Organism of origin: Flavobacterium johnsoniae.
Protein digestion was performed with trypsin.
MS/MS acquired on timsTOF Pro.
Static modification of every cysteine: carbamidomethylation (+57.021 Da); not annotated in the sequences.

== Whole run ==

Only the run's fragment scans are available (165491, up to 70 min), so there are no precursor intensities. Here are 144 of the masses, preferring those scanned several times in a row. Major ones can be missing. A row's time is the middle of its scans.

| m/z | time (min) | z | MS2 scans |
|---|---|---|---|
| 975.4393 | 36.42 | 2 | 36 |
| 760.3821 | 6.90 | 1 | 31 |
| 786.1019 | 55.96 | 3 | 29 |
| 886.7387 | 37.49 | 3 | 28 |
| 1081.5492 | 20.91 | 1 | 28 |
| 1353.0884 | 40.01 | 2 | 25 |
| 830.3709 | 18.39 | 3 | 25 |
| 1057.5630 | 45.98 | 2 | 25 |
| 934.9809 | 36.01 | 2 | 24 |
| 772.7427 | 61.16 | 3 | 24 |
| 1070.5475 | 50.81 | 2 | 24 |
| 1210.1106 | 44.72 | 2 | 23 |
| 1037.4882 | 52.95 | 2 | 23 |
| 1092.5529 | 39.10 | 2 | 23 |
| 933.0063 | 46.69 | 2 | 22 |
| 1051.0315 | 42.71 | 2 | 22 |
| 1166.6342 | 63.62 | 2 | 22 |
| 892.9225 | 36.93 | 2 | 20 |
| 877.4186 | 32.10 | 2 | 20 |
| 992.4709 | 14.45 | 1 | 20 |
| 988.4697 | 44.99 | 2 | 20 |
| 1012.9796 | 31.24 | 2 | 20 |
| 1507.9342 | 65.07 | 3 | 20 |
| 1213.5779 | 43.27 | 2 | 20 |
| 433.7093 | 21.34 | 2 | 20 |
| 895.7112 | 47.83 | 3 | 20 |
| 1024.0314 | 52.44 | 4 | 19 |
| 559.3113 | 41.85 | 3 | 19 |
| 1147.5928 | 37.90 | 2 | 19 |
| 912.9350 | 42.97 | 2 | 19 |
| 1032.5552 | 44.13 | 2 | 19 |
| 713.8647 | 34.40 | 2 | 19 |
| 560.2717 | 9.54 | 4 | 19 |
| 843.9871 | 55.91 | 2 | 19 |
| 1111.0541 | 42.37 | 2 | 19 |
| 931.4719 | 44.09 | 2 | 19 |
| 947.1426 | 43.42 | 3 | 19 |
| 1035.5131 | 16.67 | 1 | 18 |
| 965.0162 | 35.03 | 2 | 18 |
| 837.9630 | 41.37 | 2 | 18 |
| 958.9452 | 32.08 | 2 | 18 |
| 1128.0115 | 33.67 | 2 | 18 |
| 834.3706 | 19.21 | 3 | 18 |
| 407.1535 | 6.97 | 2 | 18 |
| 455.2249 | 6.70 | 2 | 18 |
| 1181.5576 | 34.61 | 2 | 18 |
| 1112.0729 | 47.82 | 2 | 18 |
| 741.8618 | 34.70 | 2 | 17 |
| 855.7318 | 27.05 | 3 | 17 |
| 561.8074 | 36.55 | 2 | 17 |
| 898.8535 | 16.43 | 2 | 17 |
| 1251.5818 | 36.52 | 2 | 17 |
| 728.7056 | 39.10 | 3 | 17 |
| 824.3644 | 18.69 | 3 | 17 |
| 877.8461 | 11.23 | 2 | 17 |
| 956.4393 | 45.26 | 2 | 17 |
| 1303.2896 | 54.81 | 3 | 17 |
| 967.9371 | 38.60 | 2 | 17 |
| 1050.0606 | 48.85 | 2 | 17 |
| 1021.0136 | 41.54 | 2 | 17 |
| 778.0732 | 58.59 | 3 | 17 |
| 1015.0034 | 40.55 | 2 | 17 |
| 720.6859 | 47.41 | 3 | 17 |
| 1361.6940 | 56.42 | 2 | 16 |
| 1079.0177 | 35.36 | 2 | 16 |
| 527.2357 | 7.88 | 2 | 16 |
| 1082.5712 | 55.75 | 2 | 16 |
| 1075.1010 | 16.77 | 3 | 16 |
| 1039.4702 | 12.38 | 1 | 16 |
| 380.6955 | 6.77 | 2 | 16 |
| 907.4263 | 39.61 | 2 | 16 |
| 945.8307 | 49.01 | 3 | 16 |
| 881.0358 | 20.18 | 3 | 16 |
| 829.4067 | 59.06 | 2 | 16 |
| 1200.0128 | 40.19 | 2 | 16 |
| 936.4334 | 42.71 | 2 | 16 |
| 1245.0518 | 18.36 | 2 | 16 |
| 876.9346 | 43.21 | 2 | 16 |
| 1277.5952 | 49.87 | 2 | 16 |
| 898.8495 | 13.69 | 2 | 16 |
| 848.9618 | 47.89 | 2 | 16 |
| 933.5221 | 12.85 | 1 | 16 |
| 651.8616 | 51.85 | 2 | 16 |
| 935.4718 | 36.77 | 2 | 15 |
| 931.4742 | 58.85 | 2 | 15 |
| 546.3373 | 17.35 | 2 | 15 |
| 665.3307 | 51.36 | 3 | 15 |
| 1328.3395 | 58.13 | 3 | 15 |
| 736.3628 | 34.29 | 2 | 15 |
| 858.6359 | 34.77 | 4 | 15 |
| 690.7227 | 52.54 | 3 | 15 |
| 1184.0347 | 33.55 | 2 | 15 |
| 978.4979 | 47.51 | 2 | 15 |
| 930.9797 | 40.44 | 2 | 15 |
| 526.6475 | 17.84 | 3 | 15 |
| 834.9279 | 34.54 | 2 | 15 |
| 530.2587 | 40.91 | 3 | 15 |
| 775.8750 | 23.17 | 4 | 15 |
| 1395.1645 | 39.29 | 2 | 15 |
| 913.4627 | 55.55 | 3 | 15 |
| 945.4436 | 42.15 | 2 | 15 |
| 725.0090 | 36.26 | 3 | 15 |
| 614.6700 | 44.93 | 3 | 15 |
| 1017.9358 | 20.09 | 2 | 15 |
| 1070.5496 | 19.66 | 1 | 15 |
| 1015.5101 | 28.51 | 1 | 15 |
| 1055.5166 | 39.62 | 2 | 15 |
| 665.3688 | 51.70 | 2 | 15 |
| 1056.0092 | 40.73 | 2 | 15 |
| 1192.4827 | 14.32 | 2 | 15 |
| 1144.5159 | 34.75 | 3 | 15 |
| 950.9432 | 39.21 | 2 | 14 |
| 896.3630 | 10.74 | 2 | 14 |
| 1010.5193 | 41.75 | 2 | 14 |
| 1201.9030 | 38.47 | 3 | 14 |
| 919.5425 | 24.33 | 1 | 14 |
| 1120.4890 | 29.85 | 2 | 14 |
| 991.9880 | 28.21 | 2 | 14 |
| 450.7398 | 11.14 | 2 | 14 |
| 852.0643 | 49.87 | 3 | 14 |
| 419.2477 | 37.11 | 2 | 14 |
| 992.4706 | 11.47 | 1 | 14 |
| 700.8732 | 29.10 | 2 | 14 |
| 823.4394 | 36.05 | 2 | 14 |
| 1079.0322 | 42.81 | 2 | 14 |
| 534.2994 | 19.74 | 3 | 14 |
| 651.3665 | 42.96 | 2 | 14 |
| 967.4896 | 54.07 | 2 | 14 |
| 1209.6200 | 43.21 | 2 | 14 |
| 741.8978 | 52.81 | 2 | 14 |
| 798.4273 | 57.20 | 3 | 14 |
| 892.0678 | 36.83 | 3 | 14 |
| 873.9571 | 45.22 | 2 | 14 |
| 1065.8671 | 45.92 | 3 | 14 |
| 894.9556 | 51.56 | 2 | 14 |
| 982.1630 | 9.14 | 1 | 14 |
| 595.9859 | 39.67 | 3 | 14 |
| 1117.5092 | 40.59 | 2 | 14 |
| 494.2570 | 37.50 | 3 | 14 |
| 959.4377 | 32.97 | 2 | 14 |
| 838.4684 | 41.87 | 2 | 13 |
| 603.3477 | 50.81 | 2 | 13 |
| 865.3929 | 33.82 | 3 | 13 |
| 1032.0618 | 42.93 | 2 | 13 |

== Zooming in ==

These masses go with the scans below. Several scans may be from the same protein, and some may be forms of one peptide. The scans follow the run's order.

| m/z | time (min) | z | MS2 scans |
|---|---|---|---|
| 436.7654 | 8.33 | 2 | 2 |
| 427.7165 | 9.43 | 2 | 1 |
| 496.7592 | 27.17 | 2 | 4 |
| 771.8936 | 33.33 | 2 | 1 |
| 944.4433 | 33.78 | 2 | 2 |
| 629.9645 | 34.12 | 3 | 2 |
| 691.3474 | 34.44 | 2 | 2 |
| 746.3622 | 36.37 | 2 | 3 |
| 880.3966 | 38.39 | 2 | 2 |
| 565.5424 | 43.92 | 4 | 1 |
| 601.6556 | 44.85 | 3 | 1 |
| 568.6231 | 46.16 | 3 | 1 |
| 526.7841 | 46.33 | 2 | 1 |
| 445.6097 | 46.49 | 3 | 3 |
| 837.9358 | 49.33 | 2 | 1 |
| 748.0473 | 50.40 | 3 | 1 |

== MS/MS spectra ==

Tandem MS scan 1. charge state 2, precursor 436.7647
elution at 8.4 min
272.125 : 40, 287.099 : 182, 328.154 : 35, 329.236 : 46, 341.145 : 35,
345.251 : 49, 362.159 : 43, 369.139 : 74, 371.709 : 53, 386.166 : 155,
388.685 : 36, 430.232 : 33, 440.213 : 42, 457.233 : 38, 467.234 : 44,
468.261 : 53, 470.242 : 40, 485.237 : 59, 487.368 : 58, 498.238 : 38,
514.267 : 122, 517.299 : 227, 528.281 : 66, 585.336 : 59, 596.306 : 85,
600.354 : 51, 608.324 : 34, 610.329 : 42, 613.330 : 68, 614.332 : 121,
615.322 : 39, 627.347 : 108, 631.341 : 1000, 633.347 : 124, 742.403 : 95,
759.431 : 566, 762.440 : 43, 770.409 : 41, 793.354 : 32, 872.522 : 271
Peaks accounted for: {"y(3)": 345.251, "y(5)": 517.299, "y(6)": 631.341, "y(7)": 759.431, "b(5)": 528.281, "b(6)": 627.347, "y(6)-H2O": 613.330, "y(7)-NH3": 742.403, "y(7)-NH3^2": 371.709, "b(6)-NH3": 610.329, "precursor": 872.522, "int GDV": 272.125, "int NGD": 287.099, "int NGDV": 386.166}
Call: IKNGDVVK
Confidence: high
Protein: Electron transport protein SCO1/SenC (Fjoh_1663, A5FJC0)

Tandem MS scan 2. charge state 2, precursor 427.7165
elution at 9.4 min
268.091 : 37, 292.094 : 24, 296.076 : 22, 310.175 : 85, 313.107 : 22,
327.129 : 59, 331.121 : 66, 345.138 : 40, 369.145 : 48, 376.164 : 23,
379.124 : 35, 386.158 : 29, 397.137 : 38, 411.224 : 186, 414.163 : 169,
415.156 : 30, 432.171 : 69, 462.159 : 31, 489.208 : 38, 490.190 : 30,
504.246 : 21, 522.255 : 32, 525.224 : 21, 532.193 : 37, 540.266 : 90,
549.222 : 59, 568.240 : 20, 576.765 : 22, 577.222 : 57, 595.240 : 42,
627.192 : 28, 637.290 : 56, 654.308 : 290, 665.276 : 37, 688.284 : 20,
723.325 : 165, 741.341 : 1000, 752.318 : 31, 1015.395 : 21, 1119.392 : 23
Peaks accounted for: {"y(2)": 310.175, "y(3)": 411.224, "y(4)": 540.266, "y(5)": 654.308, "y(6)": 741.341, "y(4)-H2O": 522.255, "y(6)-H2O": 723.325, "int NET-H2O": 327.129, "int NET": 345.138, "int SNET": 432.171}
Call: ISNETYK
Confidence: high
Protein: Electron transport protein SCO1/SenC (Fjoh_1663, A5FJC0)

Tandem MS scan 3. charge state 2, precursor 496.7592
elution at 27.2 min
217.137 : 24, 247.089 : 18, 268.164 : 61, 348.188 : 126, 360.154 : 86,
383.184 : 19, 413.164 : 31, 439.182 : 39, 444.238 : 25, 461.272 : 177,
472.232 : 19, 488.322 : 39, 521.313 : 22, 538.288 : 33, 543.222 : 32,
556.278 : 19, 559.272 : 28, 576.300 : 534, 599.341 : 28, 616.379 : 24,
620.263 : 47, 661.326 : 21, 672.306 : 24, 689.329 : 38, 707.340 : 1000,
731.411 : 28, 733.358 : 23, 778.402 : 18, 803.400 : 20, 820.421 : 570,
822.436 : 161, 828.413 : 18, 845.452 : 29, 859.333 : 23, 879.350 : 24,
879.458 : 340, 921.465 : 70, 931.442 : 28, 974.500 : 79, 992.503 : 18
Peaks accounted for: {"y(3)": 348.188, "y(4)": 461.272, "y(5)": 576.300, "y(6)": 707.340, "y(7)": 820.421, "y(8)": 921.465, "y(5)-NH3": 559.272, "y(6)-H2O": 689.329, "y(7)-NH3": 803.400, "b(3)-H2O": 268.164, "precursor": 992.503}
Call: ATIMDLSNK
Confidence: high
Protein: Electron transport protein SCO1/SenC (Fjoh_1663, A5FJC0)

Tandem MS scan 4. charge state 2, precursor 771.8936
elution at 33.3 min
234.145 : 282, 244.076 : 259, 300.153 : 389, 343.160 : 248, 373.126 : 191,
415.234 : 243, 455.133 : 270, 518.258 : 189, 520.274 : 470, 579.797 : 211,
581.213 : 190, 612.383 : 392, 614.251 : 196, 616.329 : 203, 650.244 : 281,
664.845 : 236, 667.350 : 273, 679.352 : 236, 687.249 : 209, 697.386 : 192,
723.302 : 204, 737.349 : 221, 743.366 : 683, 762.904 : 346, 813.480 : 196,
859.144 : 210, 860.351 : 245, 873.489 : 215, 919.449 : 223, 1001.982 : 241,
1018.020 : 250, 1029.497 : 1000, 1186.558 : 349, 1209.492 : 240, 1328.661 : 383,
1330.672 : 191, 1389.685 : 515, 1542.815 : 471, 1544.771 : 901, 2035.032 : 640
Peaks accounted for: {"y(2)": 234.145, "y(9)": 1029.497, "y(12)": 1328.661, "b(9)": 919.449, "b(7)-H2O": 667.350}
Call: TIAEVGNYAYNISK
Confidence: fairly high
Protein: ATP-binding protein (Fjoh_4097, A5FCF9)

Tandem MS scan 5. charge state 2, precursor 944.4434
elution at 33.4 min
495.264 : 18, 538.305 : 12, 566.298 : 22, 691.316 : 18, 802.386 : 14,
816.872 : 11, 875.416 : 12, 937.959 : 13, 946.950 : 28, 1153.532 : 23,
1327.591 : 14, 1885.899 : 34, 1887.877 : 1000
Peaks accounted for: {"b(6)": 691.316, "precursor": 1887.877}
Call: KDEFGNPNIYYDGLDK
Confidence: low
Protein: Electron transport protein SCO1/SenC (Fjoh_1663, A5FJC0), if the peptide is right

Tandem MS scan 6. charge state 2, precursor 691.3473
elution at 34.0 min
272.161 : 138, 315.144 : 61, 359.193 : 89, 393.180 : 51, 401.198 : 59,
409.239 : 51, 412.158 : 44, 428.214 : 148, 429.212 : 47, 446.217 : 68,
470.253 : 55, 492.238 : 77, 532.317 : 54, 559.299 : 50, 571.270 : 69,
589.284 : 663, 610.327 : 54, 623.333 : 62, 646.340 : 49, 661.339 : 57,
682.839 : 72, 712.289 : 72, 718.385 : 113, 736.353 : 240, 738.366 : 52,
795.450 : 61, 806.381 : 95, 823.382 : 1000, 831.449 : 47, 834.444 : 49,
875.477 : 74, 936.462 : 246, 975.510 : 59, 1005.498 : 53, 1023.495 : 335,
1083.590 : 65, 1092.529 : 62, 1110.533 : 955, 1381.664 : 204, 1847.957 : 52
Peaks accounted for: {"y(5)": 589.284, "y(6)": 736.353, "y(7)": 823.382, "y(8)": 936.462, "y(9)": 1023.495, "y(10)": 1110.533, "b(3)": 272.161, "b(4)": 359.193, "b(7)": 646.340, "y(5)-H2O": 571.270, "y(9)-H2O": 1005.498, "y(10)-H2O": 1092.529, "b(5)-H2O": 428.214, "precursor-NH3^2": 682.839}
Call: SAISSISFPESEK
Confidence: high
Protein: Uncharacterized membrane protein (SAMN05444388_105252, A0A1M5P6I6)

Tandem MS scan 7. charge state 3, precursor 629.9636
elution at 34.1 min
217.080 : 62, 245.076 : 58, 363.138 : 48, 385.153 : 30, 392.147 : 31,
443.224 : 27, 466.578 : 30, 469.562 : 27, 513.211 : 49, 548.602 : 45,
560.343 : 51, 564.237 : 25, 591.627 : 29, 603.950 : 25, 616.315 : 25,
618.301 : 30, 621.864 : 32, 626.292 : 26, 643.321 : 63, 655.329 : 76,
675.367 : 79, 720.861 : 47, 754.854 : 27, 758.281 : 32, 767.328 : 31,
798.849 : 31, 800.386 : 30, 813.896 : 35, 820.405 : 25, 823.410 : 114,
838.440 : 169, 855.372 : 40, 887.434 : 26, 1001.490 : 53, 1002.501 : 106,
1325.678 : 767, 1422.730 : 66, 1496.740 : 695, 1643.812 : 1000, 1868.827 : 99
Peaks accounted for: {"y(5)": 560.343, "y(6)": 675.367, "y(7)": 838.440, "y(8)": 1001.490, "y(11)": 1325.678, "y(13)": 1496.740, "y(14)": 1643.812, "y(15)^3": 591.627, "b(2)": 245.076, "b(3)": 392.147, "y(14)-NH3^2": 813.896, "a(2)": 217.080}
Call: DEFGNPNIYYDGLDKK
Confidence: fairly high
Protein: Electron transport protein SCO1/SenC (Fjoh_1663, A5FJC0)

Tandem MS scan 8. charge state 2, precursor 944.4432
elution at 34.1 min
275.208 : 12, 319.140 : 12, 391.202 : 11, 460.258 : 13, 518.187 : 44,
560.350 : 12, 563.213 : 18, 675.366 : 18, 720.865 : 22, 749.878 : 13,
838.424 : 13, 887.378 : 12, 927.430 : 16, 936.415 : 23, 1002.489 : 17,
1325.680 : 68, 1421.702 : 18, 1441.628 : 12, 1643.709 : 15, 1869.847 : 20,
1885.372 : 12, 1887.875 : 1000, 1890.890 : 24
The same neutral mass as scan 7, at another charge and at about the same time. Shared peaks include that scan's y(5), y(6), y(7) and y(11).
Peaks accounted for: {"y(2)": 275.208, "y(5)": 560.350, "y(6)": 675.366, "y(7)": 838.424, "y(11)": 1325.680, "b(5)": 563.213, "b(8)": 887.378, "y(12)-H2O": 1421.702, "precursor": 1887.875}
Call: DEFGNPNIYYDGLDKK
Confidence: fairly high
Protein: Electron transport protein SCO1/SenC (Fjoh_1663, A5FJC0)

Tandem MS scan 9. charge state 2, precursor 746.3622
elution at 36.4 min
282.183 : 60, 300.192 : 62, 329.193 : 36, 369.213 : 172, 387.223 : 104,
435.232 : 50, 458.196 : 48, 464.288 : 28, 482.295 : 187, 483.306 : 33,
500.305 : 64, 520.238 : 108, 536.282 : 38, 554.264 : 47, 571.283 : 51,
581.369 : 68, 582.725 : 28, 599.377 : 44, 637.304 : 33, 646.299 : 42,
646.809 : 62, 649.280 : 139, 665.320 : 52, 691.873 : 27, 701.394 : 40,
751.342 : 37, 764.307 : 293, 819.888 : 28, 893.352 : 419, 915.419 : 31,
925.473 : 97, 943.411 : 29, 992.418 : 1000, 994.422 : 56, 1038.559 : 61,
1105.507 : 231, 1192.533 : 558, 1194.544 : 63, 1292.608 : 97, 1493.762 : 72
Peaks accounted for: {"y(4)": 520.238, "y(5)": 649.280, "y(6)": 764.307, "y(7)": 893.352, "y(8)": 992.418, "y(9)": 1105.507, "y(10)": 1192.533, "y(11)^2": 646.299, "b(3)": 300.192, "b(4)": 387.223, "b(5)": 500.305, "b(6)": 599.377, "y(11)-H2O^2": 637.304, "b(3)-H2O": 282.183, "b(4)-H2O": 369.213, "b(5)-H2O": 482.295, "b(6)-H2O": 581.369}
Call: SIVSIVEDEDETR
Confidence: high
Protein: Uncharacterized membrane protein (SAMN05444388_105252, A0A1M5P6I6)

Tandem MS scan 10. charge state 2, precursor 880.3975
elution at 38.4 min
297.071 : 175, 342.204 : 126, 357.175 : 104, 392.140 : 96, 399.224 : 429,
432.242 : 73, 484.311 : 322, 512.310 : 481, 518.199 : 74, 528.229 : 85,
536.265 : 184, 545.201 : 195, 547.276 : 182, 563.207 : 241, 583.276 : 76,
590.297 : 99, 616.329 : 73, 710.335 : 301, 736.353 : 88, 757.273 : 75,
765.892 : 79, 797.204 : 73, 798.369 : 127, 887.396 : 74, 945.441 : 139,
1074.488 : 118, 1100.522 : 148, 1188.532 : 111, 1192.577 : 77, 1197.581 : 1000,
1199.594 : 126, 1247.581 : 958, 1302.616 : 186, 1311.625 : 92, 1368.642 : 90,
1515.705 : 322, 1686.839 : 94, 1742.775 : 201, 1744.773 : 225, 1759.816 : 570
Against scan 7, the neutral mass is about 128.09 Da lighter. The peaks in common include that scan's b(3). Moved by the same mass: scan 7's y(6) to 547.276 (y(5) here), y(7) to 710.335 (y(6) here), y(11) to 1197.581 (y(10) here), y(13) to 1368.642 (y(12) here), y(14) to 1515.705 (y(13) here).
Peaks accounted for: {"y(4)": 432.242, "y(5)": 547.276, "y(6)": 710.335, "y(9)": 1100.522, "y(10)": 1197.581, "y(11)": 1311.625, "y(12)": 1368.642, "y(13)": 1515.705, "b(3)": 392.140, "b(5)": 563.207, "b(8)": 887.396, "y(10)-H2O^2": 590.297, "b(5)-H2O": 545.201, "b(7)-NH3": 757.273}
Call: DEFGNPNIYYDGLDK
Confidence: high
Protein: Electron transport protein SCO1/SenC (Fjoh_1663, A5FJC0)
Apparently also in the isolation window: LDIGIPEDGIAEQSSSK, charge 2, m/z 879.94; its peaks: b(3) 342.204, b(4) 399.224, b(5) 512.310, y(5) 536.265, y(12) 1247.581

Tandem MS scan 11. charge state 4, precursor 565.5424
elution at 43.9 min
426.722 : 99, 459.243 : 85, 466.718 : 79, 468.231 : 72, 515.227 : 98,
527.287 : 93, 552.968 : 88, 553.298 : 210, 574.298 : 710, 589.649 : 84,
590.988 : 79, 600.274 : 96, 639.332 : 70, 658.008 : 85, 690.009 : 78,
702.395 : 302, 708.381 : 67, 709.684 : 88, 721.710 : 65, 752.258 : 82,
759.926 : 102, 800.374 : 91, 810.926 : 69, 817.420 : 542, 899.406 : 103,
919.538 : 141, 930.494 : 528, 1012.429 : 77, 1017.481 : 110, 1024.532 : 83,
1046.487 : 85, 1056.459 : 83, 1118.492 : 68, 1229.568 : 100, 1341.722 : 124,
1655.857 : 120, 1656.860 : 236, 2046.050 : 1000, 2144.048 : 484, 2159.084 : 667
Peaks accounted for: {"y(5)": 574.298, "y(6)": 702.395, "y(7)": 817.420, "y(8)": 930.494, "y(14)^2": 759.926, "y(19)": 2046.050, "b(12)-NH3^2": 600.274}
Call: VNGGFEHSGLFALIDKDGNIR
Confidence: fairly high
Protein: Electron transport protein SCO1/SenC (Fjoh_1663, A5FJC0)

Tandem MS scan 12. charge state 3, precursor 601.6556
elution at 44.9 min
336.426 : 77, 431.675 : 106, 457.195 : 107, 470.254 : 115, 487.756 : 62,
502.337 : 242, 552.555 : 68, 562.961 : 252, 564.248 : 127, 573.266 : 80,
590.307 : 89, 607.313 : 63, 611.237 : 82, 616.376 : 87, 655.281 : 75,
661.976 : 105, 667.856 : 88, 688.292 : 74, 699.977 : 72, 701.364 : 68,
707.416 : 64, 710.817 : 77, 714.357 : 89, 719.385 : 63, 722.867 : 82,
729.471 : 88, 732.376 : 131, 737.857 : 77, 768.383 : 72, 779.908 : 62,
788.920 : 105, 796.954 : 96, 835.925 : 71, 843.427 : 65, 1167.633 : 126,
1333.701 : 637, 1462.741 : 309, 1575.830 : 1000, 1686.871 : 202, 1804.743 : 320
Peaks accounted for: {"y(4)": 502.337, "y(5)": 616.376, "y(6)": 729.471, "y(11)": 1333.701, "y(12)": 1462.741, "y(13)": 1575.830, "y(12)-H2O^2": 722.867, "y(13)-NH3^2": 779.908, "y(14)-NH3": 1686.871}
Call: VQIEMMNDILNQVKK
Confidence: fairly high
Protein: Uncharacterized membrane protein (SAMN05444388_105252, A0A1M5P6I6)

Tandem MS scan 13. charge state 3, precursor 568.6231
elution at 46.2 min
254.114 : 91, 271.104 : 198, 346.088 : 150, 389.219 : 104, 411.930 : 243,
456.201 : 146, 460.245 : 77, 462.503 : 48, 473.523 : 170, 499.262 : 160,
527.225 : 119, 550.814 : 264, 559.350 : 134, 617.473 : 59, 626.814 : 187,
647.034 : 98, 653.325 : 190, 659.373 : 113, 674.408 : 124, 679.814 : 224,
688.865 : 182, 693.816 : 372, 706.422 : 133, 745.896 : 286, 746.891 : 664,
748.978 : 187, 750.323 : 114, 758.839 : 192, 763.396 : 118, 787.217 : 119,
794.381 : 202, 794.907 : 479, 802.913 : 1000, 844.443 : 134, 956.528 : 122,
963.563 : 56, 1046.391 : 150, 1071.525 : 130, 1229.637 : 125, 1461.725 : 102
Peaks accounted for: {"y(5)": 559.350, "y(6)": 706.422, "y(9)": 963.563, "y(10)^2": 550.814, "y(12)^2": 688.865, "y(14)^2": 745.896, "y(15)^2": 802.913, "b(3)-NH3": 254.114, "int GLFA": 389.219}
Call: VNGGFEHSGLFALIDK
Confidence: fairly high
Protein: Electron transport protein SCO1/SenC (Fjoh_1663, A5FJC0)

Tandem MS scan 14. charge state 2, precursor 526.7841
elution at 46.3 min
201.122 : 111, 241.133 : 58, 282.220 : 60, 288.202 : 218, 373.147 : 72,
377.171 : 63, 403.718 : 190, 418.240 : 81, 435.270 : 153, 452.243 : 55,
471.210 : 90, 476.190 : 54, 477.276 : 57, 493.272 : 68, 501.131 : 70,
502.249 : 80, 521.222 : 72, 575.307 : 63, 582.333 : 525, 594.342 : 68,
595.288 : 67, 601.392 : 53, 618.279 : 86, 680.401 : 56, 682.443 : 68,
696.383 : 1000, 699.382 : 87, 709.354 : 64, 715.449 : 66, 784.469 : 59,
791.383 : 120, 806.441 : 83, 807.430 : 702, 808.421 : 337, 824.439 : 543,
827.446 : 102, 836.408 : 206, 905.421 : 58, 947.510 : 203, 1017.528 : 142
Peaks accounted for: {"y(2)": 288.202, "y(3)": 435.270, "y(4)": 582.333, "y(5)": 696.383, "y(6)": 824.439, "b(5)": 618.279, "y(3)-NH3": 418.240, "a(2)": 201.122}
Call: DLQNFFLR
Confidence: high
Protein: ATP-binding protein (Fjoh_4097, A5FCF9)

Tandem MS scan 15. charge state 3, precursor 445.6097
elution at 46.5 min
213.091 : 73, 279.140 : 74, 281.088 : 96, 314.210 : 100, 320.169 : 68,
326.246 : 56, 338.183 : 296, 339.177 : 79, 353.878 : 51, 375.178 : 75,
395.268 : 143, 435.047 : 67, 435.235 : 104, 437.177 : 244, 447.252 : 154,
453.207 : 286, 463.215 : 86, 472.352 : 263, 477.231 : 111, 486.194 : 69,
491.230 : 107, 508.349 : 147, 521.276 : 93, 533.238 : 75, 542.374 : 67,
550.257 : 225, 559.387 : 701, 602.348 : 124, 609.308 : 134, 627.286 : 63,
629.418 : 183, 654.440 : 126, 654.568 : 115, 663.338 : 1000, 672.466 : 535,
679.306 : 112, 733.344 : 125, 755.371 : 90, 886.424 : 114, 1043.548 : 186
Peaks accounted for: {"y(4)": 472.352, "y(5)": 559.387, "y(6)": 672.466, "b(3)": 338.183, "b(4)": 453.207, "b(5)": 550.257, "b(6)": 663.338, "b(3)-H2O": 320.169, "int ILS": 314.210, "int LIV": 326.246}
Call: SIHDPILSLIVK
Confidence: high
Protein: Uncharacterized membrane protein (SAMN05444388_105252, A0A1M5P6I6)

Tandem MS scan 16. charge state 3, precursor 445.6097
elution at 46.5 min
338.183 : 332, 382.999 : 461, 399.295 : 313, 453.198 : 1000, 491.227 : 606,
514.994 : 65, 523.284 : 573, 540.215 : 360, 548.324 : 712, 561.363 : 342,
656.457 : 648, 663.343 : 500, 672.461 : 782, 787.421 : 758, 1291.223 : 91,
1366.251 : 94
The same precursor as scan 15 and at about the same time. Shared peaks include that scan's b(3), b(6) and y(6).
Peaks accounted for: {"y(6)": 672.461, "b(3)": 338.183, "b(6)": 663.343}
Call: SIHDPILSLIVK
Confidence: low
Protein: Uncharacterized membrane protein (SAMN05444388_105252, A0A1M5P6I6), if the peptide is right

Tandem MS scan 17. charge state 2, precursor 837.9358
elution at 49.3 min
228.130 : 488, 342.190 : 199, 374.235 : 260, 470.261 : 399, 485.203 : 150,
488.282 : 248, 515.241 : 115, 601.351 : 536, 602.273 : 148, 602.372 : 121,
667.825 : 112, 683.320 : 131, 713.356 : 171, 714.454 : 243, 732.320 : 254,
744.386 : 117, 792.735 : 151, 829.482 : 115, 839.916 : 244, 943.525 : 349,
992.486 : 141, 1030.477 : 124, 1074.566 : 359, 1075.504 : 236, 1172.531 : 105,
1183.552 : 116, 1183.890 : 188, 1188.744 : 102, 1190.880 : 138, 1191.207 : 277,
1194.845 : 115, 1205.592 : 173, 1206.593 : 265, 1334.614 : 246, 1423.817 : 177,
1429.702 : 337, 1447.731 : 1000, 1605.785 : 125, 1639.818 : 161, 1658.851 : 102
Compared with scan 12, this peptide measures about 128.09 Da lighter. Moved by the same mass: scan 12's y(5) to 488.282 (y(4) here), y(11) to 1205.592 (y(10) here), y(13) to 1447.731 (y(12) here).
Peaks accounted for: {"y(3)": 374.235, "y(4)": 488.282, "y(6)": 714.454, "y(7)": 829.482, "y(8)": 943.525, "y(9)": 1074.566, "y(10)": 1205.592, "y(11)^2": 667.825, "y(12)": 1447.731, "b(2)": 228.130, "b(4)": 470.261, "b(12)": 1429.702}
Call: VQIEMMNDILNQVK
Confidence: high
Protein: Uncharacterized membrane protein (SAMN05444388_105252, A0A1M5P6I6)

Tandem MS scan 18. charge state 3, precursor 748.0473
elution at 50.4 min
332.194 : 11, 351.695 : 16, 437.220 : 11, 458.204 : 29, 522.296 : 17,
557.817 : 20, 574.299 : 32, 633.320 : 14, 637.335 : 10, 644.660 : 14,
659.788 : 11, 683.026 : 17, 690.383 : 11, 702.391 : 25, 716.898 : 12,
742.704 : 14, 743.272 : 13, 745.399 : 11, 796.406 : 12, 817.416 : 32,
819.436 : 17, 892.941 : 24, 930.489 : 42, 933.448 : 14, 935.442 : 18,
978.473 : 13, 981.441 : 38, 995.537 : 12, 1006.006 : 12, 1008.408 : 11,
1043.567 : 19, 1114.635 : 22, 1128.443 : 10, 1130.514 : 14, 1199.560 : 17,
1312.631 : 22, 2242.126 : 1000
Peaks accounted for: {"y(5)": 574.299, "y(6)": 702.391, "y(6)^2": 351.695, "y(7)": 817.416, "y(8)": 930.489, "y(9)": 1043.567, "y(9)^2": 522.296, "y(10)": 1114.635, "y(10)^2": 557.817, "b(5)": 458.204, "b(10)": 981.441, "b(12)": 1199.560, "b(13)": 1312.631, "y(15)-H2O^2": 819.436, "precursor": 2242.126, "int LFA": 332.194}
Call: VN(-17.03)GGFEHSGLFALIDKDGNIR
Confidence: very low
Protein: Electron transport protein SCO1/SenC (Fjoh_1663, A5FJC0), if the peptide is right

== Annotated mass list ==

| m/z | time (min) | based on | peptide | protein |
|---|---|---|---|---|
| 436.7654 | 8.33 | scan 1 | IKNGDVVK | Electron transport protein SCO1/SenC (A5FJC0) |
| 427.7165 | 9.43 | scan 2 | ISNETYK | Electron transport protein SCO1/SenC (A5FJC0) |
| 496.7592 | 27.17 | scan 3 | ATIMDLSNK | Electron transport protein SCO1/SenC (A5FJC0) |
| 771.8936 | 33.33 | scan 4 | TIAEVGNYAYNISK | ATP-binding protein (A5FCF9) |
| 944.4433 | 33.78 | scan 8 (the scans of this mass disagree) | DEFGNPNIYYDGLDKK | Electron transport protein SCO1/SenC (A5FJC0) |
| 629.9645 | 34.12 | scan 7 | DEFGNPNIYYDGLDKK | Electron transport protein SCO1/SenC (A5FJC0) |
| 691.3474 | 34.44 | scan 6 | SAISSISFPESEK | Uncharacterized membrane protein (A0A1M5P6I6) |
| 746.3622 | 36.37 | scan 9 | SIVSIVEDEDETR | Uncharacterized membrane protein (A0A1M5P6I6) |
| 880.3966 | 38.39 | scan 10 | DEFGNPNIYYDGLDK | Electron transport protein SCO1/SenC (A5FJC0) |
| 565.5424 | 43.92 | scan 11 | VNGGFEHSGLFALIDKDGNIR | Electron transport protein SCO1/SenC (A5FJC0) |
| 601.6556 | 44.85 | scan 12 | VQIEMMNDILNQVKK | Uncharacterized membrane protein (A0A1M5P6I6) |
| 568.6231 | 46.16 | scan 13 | VNGGFEHSGLFALIDK | Electron transport protein SCO1/SenC (A5FJC0) |
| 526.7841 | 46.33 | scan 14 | DLQNFFLR | ATP-binding protein (A5FCF9) |
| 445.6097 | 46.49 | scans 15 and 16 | SIHDPILSLIVK | Uncharacterized membrane protein (A0A1M5P6I6) |
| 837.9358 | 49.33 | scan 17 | VQIEMMNDILNQVK | Uncharacterized membrane protein (A0A1M5P6I6) |
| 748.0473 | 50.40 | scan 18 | VN(-17.03)GGFEHSGLFALIDKDGNIR (only a guess) | Electron transport protein SCO1/SenC (A5FJC0), if the peptide is right |

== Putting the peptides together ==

- Scans 1, 2, 3, 7, 8, 10, 11 and 13: 7 peptides of Electron transport protein SCO1/SenC (Fjoh_1663, A5FJC0). These scans cover residues 29-36, 72-78, 154-162, 174-194 and 198-213 of its 228 residues. Scans 5 and 18 may belong here too.
- Scans 4 and 14: 2 peptides of ATP-binding protein (Fjoh_4097, A5FCF9). These scans cover residues 442-455 and 502-509 of its 672 residues.
- Scans 6, 9, 12, 15 and 17: 5 peptides of Uncharacterized membrane protein (SAMN05444388_105252, A0A1M5P6I6). These scans cover residues 9-21, 26-37, 88-100 and 219-233 of its 233 residues. Scan 16 may belong here too.